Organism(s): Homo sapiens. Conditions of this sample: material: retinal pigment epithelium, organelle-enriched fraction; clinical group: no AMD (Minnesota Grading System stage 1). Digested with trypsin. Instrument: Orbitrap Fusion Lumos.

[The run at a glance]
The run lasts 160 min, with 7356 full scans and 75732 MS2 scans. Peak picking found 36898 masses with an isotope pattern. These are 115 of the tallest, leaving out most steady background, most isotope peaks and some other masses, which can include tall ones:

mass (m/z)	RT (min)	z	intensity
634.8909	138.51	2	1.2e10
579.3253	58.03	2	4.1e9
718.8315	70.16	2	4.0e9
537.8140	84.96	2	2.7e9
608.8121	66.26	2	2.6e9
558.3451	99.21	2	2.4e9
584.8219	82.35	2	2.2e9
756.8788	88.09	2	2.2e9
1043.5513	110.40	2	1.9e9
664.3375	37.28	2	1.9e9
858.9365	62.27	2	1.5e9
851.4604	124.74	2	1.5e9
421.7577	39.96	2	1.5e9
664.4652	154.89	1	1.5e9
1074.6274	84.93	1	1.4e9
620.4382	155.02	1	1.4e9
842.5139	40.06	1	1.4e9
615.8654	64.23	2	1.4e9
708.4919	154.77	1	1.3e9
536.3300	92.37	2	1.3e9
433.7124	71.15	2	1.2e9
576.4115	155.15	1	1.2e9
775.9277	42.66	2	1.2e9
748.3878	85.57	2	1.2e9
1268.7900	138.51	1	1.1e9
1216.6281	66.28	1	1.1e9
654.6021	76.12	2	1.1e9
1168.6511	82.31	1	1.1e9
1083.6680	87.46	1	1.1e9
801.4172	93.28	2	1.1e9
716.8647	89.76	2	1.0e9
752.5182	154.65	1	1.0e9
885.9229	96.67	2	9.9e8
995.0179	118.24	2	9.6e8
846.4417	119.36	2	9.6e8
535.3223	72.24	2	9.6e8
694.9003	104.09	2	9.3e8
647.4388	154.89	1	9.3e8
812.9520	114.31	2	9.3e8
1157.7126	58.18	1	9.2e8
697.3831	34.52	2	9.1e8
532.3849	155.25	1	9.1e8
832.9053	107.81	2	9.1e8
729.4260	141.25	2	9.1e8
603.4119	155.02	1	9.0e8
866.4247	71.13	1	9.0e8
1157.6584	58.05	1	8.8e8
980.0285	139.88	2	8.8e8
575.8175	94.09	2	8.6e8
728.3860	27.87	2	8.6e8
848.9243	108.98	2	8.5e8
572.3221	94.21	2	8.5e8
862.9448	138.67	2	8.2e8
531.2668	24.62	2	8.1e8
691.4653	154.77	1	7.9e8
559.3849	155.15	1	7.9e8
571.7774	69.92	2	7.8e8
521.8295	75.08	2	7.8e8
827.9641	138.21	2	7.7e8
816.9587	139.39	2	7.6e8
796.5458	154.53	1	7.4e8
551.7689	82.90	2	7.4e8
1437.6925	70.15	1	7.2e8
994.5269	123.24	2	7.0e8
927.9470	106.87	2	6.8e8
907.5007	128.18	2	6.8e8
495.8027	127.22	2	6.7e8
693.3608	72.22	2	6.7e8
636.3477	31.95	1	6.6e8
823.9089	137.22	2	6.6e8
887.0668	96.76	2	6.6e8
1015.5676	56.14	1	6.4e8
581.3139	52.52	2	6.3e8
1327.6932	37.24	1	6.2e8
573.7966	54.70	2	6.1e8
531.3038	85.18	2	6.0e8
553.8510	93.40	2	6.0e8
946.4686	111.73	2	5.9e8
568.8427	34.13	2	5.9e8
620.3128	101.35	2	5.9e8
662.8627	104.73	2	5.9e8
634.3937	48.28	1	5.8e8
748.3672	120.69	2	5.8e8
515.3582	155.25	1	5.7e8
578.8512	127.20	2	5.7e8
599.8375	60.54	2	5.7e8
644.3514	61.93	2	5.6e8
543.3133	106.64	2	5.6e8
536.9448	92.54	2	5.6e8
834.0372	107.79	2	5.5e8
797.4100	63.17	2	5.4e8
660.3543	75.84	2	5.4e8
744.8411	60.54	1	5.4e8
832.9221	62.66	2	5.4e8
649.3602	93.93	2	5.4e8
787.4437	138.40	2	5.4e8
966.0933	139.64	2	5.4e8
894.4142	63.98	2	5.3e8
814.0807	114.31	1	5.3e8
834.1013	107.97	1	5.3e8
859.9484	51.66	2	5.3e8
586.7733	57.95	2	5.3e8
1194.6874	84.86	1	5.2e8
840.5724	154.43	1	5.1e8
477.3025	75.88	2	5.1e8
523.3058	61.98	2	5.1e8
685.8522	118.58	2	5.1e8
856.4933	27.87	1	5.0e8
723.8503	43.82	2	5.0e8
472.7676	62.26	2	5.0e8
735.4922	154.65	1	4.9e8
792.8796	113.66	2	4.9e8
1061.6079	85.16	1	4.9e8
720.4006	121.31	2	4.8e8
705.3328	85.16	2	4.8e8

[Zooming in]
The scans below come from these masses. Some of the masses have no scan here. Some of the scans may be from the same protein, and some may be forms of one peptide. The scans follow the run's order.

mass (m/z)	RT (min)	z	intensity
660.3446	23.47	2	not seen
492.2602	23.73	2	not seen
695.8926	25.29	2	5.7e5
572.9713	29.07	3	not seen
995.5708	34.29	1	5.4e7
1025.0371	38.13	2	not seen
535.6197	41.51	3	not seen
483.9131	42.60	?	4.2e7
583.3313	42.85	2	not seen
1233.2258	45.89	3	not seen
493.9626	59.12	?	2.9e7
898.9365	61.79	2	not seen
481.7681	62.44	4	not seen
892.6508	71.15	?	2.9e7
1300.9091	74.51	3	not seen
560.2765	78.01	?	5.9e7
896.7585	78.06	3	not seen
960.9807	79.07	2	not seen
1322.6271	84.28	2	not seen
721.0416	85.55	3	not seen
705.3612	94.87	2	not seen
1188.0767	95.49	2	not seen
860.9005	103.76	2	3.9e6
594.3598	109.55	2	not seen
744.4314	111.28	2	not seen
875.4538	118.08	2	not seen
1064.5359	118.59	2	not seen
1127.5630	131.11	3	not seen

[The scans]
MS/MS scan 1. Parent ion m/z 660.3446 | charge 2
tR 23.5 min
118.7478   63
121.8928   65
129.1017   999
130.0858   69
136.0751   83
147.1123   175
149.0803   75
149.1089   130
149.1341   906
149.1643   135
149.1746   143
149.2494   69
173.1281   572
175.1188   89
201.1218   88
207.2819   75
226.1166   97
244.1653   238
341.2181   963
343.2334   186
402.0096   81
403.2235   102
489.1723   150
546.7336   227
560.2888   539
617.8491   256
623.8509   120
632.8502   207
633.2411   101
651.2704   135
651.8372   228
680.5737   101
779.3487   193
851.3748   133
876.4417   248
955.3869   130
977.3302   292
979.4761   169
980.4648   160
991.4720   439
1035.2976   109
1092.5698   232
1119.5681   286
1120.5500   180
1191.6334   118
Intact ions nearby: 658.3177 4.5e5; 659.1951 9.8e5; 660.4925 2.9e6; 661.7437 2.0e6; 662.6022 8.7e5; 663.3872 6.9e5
Marked peaks: 147.11 y1, 244.17 y2, 341.22 y3, 876.44 y7, 991.47 y8, 1119.57 y9, 560.29 y9++, 201.12 b2, 851.37 b7, 979.48 b8, 129.10 y1-H2O, 130.09 y1-NH3, 173.13 a2, 651.84 precursor-NH3++, 136.08 imm(Y)
Ranking:
  SIKDDEYKPPK (prob. 99%)
Source protein: Zinc transporter 7 (SLC30A7, Q8NEW0)

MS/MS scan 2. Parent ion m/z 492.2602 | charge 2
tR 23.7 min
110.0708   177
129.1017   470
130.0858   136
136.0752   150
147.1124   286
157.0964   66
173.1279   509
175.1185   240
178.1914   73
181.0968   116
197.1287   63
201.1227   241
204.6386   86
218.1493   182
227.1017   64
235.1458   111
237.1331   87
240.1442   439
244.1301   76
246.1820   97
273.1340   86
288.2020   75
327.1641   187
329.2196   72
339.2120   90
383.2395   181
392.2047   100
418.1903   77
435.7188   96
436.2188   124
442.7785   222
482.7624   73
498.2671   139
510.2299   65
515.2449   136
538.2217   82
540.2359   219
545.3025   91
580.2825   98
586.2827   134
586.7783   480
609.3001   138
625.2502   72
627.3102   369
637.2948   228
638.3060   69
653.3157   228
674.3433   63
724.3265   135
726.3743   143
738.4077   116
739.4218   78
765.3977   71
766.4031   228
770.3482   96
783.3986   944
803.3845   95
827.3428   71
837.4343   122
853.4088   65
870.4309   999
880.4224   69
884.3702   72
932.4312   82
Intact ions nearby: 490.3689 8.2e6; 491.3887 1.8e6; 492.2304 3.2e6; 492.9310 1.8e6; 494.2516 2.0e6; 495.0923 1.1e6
Marked peaks: 147.11 y1, 246.18 y2, 383.24 y3, 498.27 y4, 627.31 y5, 726.37 y6, 783.40 y7, 392.20 y7++, 870.43 y8, 435.72 y8++, 201.12 b2, 129.10 y1-H2O, 130.09 y1-NH3, 609.30 y5-H2O, 853.41 y8-NH3, 173.13 a2, 157.10 int(GV), 237.13 int(HV), 244.13 int(SGV), 110.07 imm(H)
Ranking:
  LSGVEDHVK (prob. 99%)
Source protein: Solute carrier family 12 member 2 (SLC12A2, P55011)

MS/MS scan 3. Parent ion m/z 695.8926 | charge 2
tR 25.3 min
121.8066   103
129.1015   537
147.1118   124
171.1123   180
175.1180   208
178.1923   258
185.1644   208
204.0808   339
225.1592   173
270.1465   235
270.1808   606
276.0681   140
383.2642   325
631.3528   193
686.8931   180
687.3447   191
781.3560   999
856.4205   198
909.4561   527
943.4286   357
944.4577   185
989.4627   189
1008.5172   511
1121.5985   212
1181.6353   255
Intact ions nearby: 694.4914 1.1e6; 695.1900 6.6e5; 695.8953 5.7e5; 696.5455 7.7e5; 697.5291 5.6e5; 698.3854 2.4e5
Marked peaks: 175.12 y1, 781.36 y6, 909.46 y7, 1008.52 y8, 1121.60 y9, 171.11 b2, 270.18 b3, 383.26 b4, 686.89 precursor-H2O++
Ranking:
  VAVLVKPEHENR (prob. 99%)
Source protein: Phosphatidylinositol 3,4,5-trisphosphate 5-phosphatase 2 (INPPL1, O15357)

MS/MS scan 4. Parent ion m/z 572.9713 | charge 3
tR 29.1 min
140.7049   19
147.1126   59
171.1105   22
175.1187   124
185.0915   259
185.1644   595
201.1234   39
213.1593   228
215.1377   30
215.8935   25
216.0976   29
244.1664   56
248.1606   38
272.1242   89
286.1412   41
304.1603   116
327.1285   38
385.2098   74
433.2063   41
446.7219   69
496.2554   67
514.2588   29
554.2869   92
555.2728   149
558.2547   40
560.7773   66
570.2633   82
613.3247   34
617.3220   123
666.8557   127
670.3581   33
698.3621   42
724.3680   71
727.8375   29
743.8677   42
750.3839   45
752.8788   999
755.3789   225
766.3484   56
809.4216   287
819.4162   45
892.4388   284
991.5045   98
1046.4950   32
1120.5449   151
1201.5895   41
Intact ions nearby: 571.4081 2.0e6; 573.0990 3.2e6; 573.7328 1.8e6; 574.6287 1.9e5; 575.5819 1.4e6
Marked peaks: 175.12 y1, 304.16 y2, 433.21 y3, 570.26 y4, 698.36 y5, 755.38 y6, 892.44 y7, 446.72 y7++, 991.50 y8, 496.26 y8++, 1120.54 y9, 560.78 y9++, 617.32 y10++, 666.86 y11++, 724.37 y12++, 752.88 y13++, 809.42 y14++, 213.16 b2, 385.21 b4, 743.87 y13-H2O++, 185.16 a2, 272.12 int(GDV), 286.14 int(LGD)
Ranking:
  VLGDVIEVHGKHEER (prob. 99%)
Source protein: Alpha-crystallin B chain (CRYAB, P02511)

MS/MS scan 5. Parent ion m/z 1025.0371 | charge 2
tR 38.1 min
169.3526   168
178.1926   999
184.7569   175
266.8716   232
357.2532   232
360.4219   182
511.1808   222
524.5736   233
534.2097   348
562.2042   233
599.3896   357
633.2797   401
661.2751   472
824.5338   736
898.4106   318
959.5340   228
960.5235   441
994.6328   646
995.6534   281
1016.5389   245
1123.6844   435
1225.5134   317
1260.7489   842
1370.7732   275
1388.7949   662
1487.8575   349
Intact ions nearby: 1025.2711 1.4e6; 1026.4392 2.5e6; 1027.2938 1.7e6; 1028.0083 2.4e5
Marked peaks: 599.39 y5, 824.53 y7, 994.63 y9, 1123.68 y10, 1260.75 y11, 1388.79 y12, 1487.86 y13, 562.20 b4, 661.28 b5, 1370.77 y12-H2O, 534.21 a4, 633.28 a5, 1016.54 precursor-NH3++
Ranking:
  YTC(cam)HVQHEGLPKPLTLR (prob. 90%)
Source protein: HLA class I histocompatibility antigen, A alpha chain (HLA-A, P04439) (or a close relative)

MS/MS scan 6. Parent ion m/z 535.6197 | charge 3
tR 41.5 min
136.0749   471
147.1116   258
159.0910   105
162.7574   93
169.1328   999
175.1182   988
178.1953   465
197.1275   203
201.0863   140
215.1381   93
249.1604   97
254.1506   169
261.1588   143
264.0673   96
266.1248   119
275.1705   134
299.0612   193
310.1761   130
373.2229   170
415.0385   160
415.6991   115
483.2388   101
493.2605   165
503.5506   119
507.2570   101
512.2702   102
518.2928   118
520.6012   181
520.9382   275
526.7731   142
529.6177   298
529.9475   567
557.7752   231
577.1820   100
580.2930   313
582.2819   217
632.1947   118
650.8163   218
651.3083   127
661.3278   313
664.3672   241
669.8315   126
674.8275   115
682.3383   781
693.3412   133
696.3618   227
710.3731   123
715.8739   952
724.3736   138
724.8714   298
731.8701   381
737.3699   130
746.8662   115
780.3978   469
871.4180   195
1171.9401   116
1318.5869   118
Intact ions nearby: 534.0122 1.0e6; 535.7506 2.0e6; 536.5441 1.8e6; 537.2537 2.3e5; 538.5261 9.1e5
Marked peaks: no assignments
Ranking: no peptide assigned

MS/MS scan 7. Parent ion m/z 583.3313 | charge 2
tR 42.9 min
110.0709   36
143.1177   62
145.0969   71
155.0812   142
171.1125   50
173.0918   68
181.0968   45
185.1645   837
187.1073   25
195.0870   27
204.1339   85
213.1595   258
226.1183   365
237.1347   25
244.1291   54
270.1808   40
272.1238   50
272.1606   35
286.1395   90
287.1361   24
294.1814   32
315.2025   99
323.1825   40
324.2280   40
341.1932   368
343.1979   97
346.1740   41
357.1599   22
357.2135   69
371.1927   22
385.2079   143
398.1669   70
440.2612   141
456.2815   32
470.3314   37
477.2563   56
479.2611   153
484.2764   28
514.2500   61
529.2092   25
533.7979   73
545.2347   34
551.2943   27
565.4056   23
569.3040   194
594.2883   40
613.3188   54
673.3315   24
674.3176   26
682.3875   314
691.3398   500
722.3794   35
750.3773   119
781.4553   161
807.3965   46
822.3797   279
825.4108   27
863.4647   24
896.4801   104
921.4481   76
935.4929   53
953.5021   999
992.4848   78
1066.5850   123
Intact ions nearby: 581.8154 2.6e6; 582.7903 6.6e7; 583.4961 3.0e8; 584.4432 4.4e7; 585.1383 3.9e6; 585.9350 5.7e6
Compared with scan 4, the neutral mass is about 551.24 Da lighter. Shared peaks include scan 4's b2 and b4. Moved by the same mass, divided by the ion's charge: scan 4's y6 to 204.13 (y2 here), y7 to 341.19 (y3 here), y8 to 440.26 (y4 here), y9 to 569.30 (y5 here), y13++ to 477.26 (y9++ here).
Marked peaks: 204.13 y2, 341.19 y3, 440.26 y4, 569.30 y5, 682.39 y6, 781.46 y7, 896.48 y8, 953.50 y9, 477.26 y9++, 1066.59 y10, 533.80 y10++, 213.16 b2, 270.18 b3, 385.21 b4, 484.28 b5, 187.11 y2-NH3, 323.18 y3-H2O, 551.29 y5-H2O, 935.49 y9-H2O, 185.16 a2, 357.21 a4, 456.28 a5, 143.12 int(LG-CO), 171.11 int(LG), 195.09 int(HG), 237.13 int(VH), 272.12 int(GDV), 286.14 int(LGD), 110.07 imm(H)
Ranking:
  VLGDVIEVHGK (prob. 99%)
Source protein: Alpha-crystallin B chain (CRYAB, P02511)
Probable co-eluting peptide: ATAVMPDGQFK (2+), giving 173.09 b2, 244.13 b3, 294.18 y2, 343.20 b4, 479.26 y4, 594.29 y5, 691.34 y6, 822.38 y7, 921.45 y8, 992.48 y9

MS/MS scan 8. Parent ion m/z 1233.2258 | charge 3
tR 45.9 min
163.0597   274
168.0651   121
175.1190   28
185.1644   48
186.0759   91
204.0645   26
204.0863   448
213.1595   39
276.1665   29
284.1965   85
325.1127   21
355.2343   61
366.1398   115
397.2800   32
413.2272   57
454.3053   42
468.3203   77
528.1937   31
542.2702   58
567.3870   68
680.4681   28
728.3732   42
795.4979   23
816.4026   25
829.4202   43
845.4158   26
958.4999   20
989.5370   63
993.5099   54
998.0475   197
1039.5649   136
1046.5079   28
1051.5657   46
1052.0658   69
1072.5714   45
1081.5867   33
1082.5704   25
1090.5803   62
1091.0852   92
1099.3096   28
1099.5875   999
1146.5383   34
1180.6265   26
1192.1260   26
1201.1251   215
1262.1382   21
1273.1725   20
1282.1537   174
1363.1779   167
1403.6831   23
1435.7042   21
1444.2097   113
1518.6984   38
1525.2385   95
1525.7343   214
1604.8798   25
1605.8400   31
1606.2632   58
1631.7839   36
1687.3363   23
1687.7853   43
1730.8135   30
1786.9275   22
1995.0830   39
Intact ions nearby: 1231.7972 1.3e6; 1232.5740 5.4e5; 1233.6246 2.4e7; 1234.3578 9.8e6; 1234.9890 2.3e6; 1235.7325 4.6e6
Marked peaks: 175.12 y1, 276.17 y2, 413.23 y3, 542.27 y4, 728.37 y6, 829.42 y7, 213.16 b2, 284.20 b3, 397.28 b4, 468.32 b5, 567.39 b6, 680.47 b7, 795.50 b8, 185.16 a2, 168.07 ox HexNAc-2H2O, 186.08 ox HexNAc-H2O, 204.09 ox HexNAc, 366.14 ox HexHexNAc, 528.19 ox Hex2HexNAc, 998.05 Y0++, 1099.59 Y1++, 1201.13 Y2++, 1282.15 Y3++, 1363.18 Y4++, 1444.21 Y5++, 1995.08 Y0, 355.23 int(VALA)
Ranking:
  LVALAVIDEKN(HexNAc2Hex8)TSVEHTR (prob. 90%)
Source protein: Protein disulfide-isomerase TMX3 (TMX3, Q96JJ7)

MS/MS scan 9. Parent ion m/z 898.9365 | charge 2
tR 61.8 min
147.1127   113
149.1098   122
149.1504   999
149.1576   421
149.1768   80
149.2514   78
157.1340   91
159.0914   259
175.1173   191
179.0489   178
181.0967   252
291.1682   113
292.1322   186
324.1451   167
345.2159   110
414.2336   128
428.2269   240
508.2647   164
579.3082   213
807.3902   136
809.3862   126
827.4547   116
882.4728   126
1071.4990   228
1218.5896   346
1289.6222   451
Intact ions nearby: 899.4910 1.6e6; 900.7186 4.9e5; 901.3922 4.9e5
Marked peaks: 147.11 y1, 291.17 y3, 428.23 y4, 1071.50 y10, 1218.59 y11, 1289.62 y12, 508.26 b4, 579.31 b5, 157.13 a2, 159.09 imm(W)
Ranking:
  AIWHAFTALDQDHSGK (prob. 90%)
Source protein: Switch-associated protein 70 (SWAP70, Q9UH65)

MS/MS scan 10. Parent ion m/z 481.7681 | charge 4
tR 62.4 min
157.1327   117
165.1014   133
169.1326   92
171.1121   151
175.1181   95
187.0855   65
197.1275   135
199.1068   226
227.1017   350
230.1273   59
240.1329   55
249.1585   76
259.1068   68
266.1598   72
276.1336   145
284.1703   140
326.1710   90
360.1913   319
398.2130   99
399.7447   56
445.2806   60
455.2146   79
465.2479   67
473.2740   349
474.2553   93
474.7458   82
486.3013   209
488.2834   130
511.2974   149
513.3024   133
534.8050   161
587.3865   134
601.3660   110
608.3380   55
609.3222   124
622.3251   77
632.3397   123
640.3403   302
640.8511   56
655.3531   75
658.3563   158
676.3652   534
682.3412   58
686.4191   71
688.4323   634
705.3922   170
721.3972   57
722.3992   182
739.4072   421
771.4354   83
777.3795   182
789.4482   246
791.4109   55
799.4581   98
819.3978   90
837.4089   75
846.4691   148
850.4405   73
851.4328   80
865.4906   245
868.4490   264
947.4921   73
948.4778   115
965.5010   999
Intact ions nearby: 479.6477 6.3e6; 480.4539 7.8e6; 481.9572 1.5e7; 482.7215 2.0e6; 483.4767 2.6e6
Marked peaks: 284.17 y2, 398.21 y3, 511.30 y4, 640.34 y5, 739.41 y6, 868.45 y7, 965.50 y8, 171.11 b2, 846.47 b8, 266.16 y2-H2O, 622.33 y5-H2O, 721.40 y6-H2O, 850.44 y7-H2O, 947.49 y8-H2O, 948.48 y8-NH3, 474.75 y8-NH3++, 240.13 b3-H2O, 326.17 int(PEV), 360.19 int(PVY), 455.21 int(PEVE), 473.27 int(PVYI), 488.28 int(KPVY), 682.34 int(PEVELN)
Ranking:
  GISTKPVYIPEVELNHK (prob. 99%)
Source protein: E3 ubiquitin/ISG15 ligase TRIM25 (TRIM25, Q14258)

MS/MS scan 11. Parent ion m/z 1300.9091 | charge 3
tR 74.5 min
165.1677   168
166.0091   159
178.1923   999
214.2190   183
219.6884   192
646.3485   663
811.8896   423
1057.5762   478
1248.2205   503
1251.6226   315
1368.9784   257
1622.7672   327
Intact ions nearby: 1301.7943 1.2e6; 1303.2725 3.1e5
Marked peaks: 646.35 y6, 1251.62 y12, 1622.77 y15, 811.89 y15++
Ranking:
  SAPGC(cam)QEQTANNPTESDTLEFPNC(cam)PGSNHLPSSLSR with an M+1 precursor (prob. 55%)
Source protein: Protein INSYN2B (INSYN2B, A6NMK8), if the peptide is right

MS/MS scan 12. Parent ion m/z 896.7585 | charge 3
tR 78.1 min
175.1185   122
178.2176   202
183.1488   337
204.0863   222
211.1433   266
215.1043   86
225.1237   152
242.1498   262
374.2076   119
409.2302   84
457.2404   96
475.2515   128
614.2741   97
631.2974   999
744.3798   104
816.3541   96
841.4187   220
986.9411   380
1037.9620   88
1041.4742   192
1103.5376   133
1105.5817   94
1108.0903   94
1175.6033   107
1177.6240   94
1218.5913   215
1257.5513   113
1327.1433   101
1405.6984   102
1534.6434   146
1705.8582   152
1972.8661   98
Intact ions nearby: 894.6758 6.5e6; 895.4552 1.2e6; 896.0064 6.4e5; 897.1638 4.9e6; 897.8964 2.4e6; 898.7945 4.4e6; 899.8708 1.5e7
Marked peaks: 175.12 y1, 631.30 y5, 744.38 y6, 1041.47 y8, 1257.55 y10, 1534.64 y12, 1972.87 y17, 986.94 y17++, 242.15 b2, 614.27 y5-NH3, 225.12 b2-NH3, 183.15 int(PI-CO), 211.14 int(PI), 374.21 int(PIY), 475.25 int(PIYT)
Ranking:
  LQPIYTPNGGINYTDC(cam)HIPNNMR (prob. 90%)
Source protein: Leucine-rich repeat transmembrane protein FLRT2 (FLRT2, O43155)

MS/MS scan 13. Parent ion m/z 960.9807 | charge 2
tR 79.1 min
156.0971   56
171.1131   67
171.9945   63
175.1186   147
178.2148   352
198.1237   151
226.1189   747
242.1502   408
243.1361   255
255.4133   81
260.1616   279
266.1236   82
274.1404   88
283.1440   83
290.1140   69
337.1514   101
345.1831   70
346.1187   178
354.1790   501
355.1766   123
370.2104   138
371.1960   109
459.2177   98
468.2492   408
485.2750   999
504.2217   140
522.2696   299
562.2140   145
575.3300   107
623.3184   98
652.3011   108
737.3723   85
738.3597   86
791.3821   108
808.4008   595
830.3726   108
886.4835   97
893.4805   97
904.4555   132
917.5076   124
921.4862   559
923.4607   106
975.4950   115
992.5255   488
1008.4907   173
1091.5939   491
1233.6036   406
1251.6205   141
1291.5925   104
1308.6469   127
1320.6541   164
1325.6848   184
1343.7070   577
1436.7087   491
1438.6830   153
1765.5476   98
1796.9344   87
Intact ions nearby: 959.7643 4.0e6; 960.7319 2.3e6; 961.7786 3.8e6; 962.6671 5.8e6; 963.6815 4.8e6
Marked peaks: 260.16 y2, 485.28 y4, 522.27 b5, 623.32 b6, 737.37 b7, 808.40 b8, 921.49 b9, 992.53 b10, 1091.59 b11, 1251.62 b12, 1308.65 b13, 1436.71 b14, 242.15 y2-H2O, 243.14 y2-NH3, 370.21 y3-H2O, 371.20 y3-NH3, 468.25 y4-NH3, 791.38 b8-NH3, 904.46 b9-NH3, 975.50 b10-NH3, 1233.60 b12-H2O, 171.11 int(AV), 198.12 int(QP-CO), 226.12 int(QP), 283.14 int(GQP), 346.12 int(C(cam)GQ), 354.18 int(QPQ)
Ranking:
  GVDHLTNAIAVC(cam)GQPQQL (prob. 99%)
Source protein: Mitochondrial import receptor subunit TOM20 homolog (TOMM20, Q15388)

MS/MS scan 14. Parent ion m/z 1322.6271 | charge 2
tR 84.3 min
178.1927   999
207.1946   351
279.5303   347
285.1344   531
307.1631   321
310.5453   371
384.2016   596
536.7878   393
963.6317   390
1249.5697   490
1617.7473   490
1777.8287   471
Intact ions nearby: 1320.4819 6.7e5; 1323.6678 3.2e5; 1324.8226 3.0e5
Marked peaks: 1617.75 y14, 285.13 b2, 384.20 b3, 1249.57 b22++
Ranking:
  FHVIVAEC(cam)APFC(cam)QGHEMAVNLSK (prob. 60%)
Source protein: Translation initiation factor eIF2B subunit beta (EIF2B2, P49770), if the peptide is right

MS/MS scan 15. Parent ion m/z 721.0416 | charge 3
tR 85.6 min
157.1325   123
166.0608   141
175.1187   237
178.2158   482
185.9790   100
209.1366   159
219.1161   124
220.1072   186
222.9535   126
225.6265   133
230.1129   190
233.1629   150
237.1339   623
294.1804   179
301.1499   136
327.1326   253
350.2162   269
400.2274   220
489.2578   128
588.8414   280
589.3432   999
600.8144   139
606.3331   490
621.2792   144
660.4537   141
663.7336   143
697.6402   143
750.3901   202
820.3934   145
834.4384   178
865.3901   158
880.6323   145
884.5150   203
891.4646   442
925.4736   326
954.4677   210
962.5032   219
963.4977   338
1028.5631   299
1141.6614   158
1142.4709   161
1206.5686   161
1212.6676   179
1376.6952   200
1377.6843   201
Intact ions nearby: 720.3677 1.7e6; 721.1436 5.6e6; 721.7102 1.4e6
Marked peaks: 175.12 y1, 606.33 y6, 834.44 y8, 891.46 y9, 962.50 y10, 1206.57 y12, 237.13 b2, 350.22 b3, 209.14 a2
Ranking:
  VHLLNAHGLDEAGIDGGGIFR (prob. 90%)
Source protein: Ubiquitin-protein ligase E3C (UBE3C, Q15386)

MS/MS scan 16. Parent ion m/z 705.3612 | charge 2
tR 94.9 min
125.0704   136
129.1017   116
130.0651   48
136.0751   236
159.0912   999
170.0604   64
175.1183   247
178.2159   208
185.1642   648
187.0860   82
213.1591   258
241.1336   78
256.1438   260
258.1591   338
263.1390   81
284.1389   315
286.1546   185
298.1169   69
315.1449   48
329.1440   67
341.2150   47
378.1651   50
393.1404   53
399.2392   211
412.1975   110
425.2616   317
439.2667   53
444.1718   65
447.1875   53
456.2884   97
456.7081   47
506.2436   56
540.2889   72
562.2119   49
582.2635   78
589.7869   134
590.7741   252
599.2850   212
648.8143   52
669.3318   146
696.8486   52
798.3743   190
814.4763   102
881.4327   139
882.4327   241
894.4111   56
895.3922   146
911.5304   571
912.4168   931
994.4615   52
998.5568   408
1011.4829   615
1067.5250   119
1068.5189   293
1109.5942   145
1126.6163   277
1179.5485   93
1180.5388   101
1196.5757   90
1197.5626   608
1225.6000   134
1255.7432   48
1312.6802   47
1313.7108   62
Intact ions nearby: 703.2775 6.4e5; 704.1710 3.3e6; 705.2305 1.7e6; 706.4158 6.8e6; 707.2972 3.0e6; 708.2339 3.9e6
Marked peaks: 175.12 y1, 425.26 y3, 540.29 y4, 669.33 y5, 798.37 y6, 912.42 y7, 456.71 y7++, 1011.48 y8, 506.24 y8++, 1197.56 y9, 599.29 y9++, 648.81 y10++, 213.16 b2, 399.24 b3, 894.41 y7-H2O, 895.39 y7-NH3, 994.46 y8-NH3, 1179.55 y9-H2O, 1180.54 y9-NH3, 590.77 y9-NH3++, 185.16 a2, 696.85 precursor-NH3++, 258.16 int(VW-CO), 286.15 int(VW), 159.09 imm(W)
Ranking:
  LVWVNEEDHLR (prob. 99%)
Source protein: Creatine kinase B-type (CKB, P12277) (or a close relative)

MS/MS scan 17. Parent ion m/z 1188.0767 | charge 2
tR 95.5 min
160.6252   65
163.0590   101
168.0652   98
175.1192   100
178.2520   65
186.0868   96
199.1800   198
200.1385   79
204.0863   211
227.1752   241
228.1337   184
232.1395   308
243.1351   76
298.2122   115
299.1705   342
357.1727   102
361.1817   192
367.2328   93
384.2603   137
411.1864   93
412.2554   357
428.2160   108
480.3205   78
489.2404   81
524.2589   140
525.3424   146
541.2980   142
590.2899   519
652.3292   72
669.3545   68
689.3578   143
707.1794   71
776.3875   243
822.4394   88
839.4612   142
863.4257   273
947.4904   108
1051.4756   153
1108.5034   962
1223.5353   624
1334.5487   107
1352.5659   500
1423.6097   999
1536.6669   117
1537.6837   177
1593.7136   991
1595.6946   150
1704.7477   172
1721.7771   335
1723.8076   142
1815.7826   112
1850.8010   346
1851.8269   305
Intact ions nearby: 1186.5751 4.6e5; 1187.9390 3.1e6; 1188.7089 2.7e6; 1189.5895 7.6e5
Marked peaks: 175.12 y1, 232.14 y2, 361.18 y3, 489.24 y4, 590.29 y5, 689.36 y6, 776.39 y7, 863.43 y8, 1051.48 y10, 1108.50 y11, 1223.54 y12, 1352.57 y13, 1423.61 y14, 1593.71 y16, 1721.78 y17, 1850.80 y18, 227.18 b2, 298.21 b3, 412.26 b4, 525.34 b5, 839.46 b8, 1334.55 y13-H2O, 1704.75 y17-NH3, 822.44 b8-NH3, 199.18 a2, 384.26 a4, 186.09 int(AN), 200.14 int(NL-CO), 228.13 int(NL), 243.14 int(LE), 299.17 int(LAN), 428.22 int(ANLE)
Ranking:
  ILANLEQGLAEDGGMSSVTQEGR (prob. 99%)
Source protein: Trafficking protein particle complex subunit 12 (TRAPPC12, Q8WVT3)

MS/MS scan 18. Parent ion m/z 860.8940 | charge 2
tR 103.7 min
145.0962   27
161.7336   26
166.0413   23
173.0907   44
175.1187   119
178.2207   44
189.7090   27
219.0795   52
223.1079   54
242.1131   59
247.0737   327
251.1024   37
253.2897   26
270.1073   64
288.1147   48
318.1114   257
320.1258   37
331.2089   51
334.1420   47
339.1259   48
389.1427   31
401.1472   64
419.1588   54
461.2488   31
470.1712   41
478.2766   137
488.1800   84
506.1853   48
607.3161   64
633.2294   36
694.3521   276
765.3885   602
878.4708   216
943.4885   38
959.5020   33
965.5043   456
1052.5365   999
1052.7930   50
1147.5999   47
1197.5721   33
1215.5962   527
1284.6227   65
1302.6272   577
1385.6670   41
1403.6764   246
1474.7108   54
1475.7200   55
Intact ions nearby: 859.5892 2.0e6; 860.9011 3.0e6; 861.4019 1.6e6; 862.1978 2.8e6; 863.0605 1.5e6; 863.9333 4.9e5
Marked peaks: 175.12 y1, 331.21 y3, 478.28 y4, 607.32 y5, 694.35 y6, 765.39 y7, 878.47 y8, 965.50 y9, 1052.54 y10, 1215.60 y11, 1302.63 y12, 1403.68 y13, 1474.71 y14, 247.07 b2, 318.11 b3, 419.16 b4, 506.19 b5, 461.25 y4-NH3, 1284.62 y12-H2O, 1385.67 y13-H2O, 401.15 b4-H2O, 488.18 b5-H2O, 219.08 a2, 145.10 int(AT-CO), 173.09 int(AT), 223.11 int(SY-CO), 251.10 int(SY), 334.14 int(EFG), 1475.72 y14 M+1
Ranking:
  MDATSYSSIASEFGVR (prob. 99%)
Source protein: Protein disulfide-isomerase TMX3 (TMX3, Q96JJ7)

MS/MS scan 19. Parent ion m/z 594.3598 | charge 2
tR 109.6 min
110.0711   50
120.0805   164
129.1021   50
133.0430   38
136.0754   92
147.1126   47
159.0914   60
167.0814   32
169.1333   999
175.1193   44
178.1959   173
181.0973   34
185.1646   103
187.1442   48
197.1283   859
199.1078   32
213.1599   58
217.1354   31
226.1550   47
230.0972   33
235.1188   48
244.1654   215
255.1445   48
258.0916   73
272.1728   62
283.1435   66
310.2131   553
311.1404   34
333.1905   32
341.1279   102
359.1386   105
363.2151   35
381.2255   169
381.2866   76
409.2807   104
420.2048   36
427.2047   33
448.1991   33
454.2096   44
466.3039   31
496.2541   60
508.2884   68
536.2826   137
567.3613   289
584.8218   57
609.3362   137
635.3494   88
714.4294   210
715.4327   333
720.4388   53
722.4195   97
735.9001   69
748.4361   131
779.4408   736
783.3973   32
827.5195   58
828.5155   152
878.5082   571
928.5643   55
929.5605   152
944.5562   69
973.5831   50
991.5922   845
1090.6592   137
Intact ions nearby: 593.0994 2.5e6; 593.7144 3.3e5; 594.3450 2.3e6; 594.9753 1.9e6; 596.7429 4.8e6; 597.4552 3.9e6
Marked peaks: 147.11 y1, 244.17 y2, 991.59 y9, 197.13 b2, 944.56 b9, 129.10 y1-H2O, 226.16 y2-H2O, 973.58 y9-H2O, 169.13 a2
Ranking:
  VPEKKAPPPPK (prob. 85%)
Source protein: Isoform 2 of Titin (TTN, Q8WZ42-2) (or a close relative)

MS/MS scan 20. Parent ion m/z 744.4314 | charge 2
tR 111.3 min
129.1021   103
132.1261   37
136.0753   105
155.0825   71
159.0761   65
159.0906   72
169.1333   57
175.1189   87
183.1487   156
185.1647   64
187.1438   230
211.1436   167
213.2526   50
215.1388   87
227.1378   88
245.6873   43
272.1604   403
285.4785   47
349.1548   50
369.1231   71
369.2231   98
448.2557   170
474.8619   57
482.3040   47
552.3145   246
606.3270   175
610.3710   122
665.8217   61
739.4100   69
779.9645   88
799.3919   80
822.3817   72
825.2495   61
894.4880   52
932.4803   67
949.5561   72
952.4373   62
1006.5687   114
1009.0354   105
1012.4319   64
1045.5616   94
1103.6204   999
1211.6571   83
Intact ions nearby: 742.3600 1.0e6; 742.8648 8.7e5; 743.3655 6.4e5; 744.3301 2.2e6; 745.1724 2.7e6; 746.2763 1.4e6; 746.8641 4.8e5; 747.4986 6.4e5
Marked peaks: 175.12 y1, 369.22 y3, 610.37 y5, 739.41 y6, 1006.57 y9, 1103.62 y10, 552.31 y10++, 159.08 b2, 272.16 b3, 155.08 int(PG), 183.15 int(LP-CO), 211.14 int(LP)
Ranking:
  SALLPGPLELQPPR (prob. 99%)
Source protein: Phosphatidylinositol 3,4,5-trisphosphate 5-phosphatase 2 (INPPL1, O15357)

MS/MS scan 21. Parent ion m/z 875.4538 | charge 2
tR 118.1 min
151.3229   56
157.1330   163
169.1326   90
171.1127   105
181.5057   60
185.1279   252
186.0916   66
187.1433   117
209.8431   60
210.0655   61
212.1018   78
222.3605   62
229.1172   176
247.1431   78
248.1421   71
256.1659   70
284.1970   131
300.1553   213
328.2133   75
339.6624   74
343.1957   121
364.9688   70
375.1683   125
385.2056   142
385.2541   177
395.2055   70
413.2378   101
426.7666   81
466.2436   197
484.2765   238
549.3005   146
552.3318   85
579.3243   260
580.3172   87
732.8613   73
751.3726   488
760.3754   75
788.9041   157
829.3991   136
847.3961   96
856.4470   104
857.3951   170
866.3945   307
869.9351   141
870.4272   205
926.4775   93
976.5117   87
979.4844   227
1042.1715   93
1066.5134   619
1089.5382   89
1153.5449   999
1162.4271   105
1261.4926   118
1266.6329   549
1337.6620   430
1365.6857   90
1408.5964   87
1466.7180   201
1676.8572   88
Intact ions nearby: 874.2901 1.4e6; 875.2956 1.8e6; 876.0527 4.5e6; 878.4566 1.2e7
Marked peaks: 395.21 y3, 466.24 y4, 579.32 y5, 751.37 y7, 866.39 y8, 979.48 y9, 1066.51 y10, 1153.54 y11, 1266.63 y12, 1337.66 y13, 1466.72 y14, 185.13 b2, 284.20 b3, 413.24 b4, 484.28 b5, 157.13 a2, 171.11 int(AV), 229.12 int(VE), 300.16 int(AVE)
Ranking:
  LAVEALSSLDGDLAGRY (prob. 99%)
Source protein: Creatine kinase B-type (CKB, P12277)

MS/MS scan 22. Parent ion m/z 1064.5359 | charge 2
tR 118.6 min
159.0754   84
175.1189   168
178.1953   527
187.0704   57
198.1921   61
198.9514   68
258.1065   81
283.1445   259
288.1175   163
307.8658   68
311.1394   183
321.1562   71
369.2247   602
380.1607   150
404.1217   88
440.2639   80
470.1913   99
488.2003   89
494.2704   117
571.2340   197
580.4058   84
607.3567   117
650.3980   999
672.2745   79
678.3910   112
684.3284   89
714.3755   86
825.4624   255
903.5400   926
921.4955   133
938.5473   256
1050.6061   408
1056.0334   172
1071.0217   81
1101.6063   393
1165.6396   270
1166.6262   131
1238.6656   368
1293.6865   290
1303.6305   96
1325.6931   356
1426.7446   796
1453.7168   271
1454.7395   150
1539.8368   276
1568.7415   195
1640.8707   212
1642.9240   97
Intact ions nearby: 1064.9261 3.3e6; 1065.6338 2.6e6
Marked peaks: 175.12 y1, 494.27 y4, 607.36 y5, 678.39 y6, 825.46 y7, 938.55 y8, 1101.61 y9, 1238.67 y10, 1325.69 y11, 1426.74 y12, 1539.84 y13, 1640.87 y14, 159.08 b2, 288.12 b3, 488.20 b5, 1303.63 b12, 321.16 y2-NH3, 470.19 b5-H2O, 571.23 b6-H2O, 684.33 b7-H2O, 1056.03 precursor-NH3++, 187.07 int(GE), 258.11 int(GEA)
Ranking:
  TGEAETITSHYLFALGVYR (prob. 99%)
Source protein: ER lumen protein-retaining receptor 1 (KDELR1, P24390)
Probable co-eluting peptide: YFSYDC(cam)GADFPGVPLAPPR (2+), giving 311.14 b2, 369.22 y3, 440.26 y4, 650.40 y6, 903.54 y9, 1050.61 y10, 1165.64 y11, 1293.69 y13, 1453.72 y14, 1568.74 y15

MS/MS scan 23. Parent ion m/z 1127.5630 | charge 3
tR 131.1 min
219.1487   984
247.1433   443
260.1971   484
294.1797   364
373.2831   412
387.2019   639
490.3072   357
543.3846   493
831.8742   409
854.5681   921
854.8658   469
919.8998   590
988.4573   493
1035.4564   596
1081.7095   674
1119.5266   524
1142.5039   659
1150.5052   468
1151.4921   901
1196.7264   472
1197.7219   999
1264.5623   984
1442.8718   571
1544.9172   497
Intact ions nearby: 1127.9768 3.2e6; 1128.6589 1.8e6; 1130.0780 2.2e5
Marked peaks: 260.20 y2, 373.28 y3, 543.38 y5, 854.57 y8, 1081.71 y10, 1196.73 y11, 1442.87 y13, 247.14 b2, 988.46 b9, 854.87 b15++, 1150.51 b20++, 387.20 b4-H2O, 219.15 a2
Ranking:
  FVSAIEGM(ox)HPNQEDHETFVDINPLTGIILK (prob. 90%)
Source protein: Lysosome membrane protein 2 (SCARB2, Q14108)

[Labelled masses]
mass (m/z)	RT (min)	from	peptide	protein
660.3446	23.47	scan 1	SIKDDEYKPPK	SLC30A7
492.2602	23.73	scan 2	LSGVEDHVK	SLC12A2
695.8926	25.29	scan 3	VAVLVKPEHENR	INPPL1
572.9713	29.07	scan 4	VLGDVIEVHGKHEER	CRYAB
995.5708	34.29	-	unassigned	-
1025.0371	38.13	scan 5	YTC(cam)HVQHEGLPKPLTLR	HLA-A (or a close relative)
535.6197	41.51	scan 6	unassigned	-
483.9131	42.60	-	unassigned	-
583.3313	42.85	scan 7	VLGDVIEVHGK	CRYAB
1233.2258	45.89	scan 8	LVALAVIDEKN(HexNAc2Hex8)TSVEHTR	TMX3
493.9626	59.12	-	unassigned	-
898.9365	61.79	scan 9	AIWHAFTALDQDHSGK	SWAP70
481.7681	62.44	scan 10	GISTKPVYIPEVELNHK	TRIM25
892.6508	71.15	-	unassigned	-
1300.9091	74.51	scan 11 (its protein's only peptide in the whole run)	SAPGC(cam)QEQTANNPTESDTLEFPNC(cam)PGSNHLPSSLSR with an M+1 precursor (uncertain)	INSYN2B, if the peptide is right (rests on one peptide)
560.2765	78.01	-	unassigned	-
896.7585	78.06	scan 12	LQPIYTPNGGINYTDC(cam)HIPNNMR	FLRT2
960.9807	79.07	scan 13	GVDHLTNAIAVC(cam)GQPQQL	TOMM20
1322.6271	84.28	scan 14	FHVIVAEC(cam)APFC(cam)QGHEMAVNLSK (uncertain)	EIF2B2, if the peptide is right
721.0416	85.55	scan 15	VHLLNAHGLDEAGIDGGGIFR	UBE3C
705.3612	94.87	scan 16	LVWVNEEDHLR	CKB (or a close relative)
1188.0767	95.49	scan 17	ILANLEQGLAEDGGMSSVTQEGR	TRAPPC12
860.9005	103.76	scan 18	MDATSYSSIASEFGVR	TMX3
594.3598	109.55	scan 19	VPEKKAPPPPK	TTN (or a close relative)
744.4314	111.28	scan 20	SALLPGPLELQPPR	INPPL1
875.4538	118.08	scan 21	LAVEALSSLDGDLAGRY	CKB
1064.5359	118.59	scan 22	TGEAETITSHYLFALGVYR	KDELR1
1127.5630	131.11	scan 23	FVSAIEGM(ox)HPNQEDHETFVDINPLTGIILK	SCARB2

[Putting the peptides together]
- Scans 3 and 20: 2 peptides of Phosphatidylinositol 3,4,5-trisphosphate 5-phosphatase 2 (INPPL1, O15357). These scans cover residues 510-521 and 1143-1156 of its 1258 residues.
- Scans 4 and 7: 2 peptides of Alpha-crystallin B chain (CRYAB, P02511). These scans cover residues 93-107 of its 175 residues.
- Scans 8 and 18: 2 peptides of Protein disulfide-isomerase TMX3 (TMX3, Q96JJ7). These scans cover residues 82-97 and 248-265 of its 454 residues.
- Scans 16 and 21: 2 peptides of Creatine kinase B-type (CKB, P12277). These scans cover residues 157-173 and 226-236 of its 381 residues. 1 of the peptides could also come from a close relative.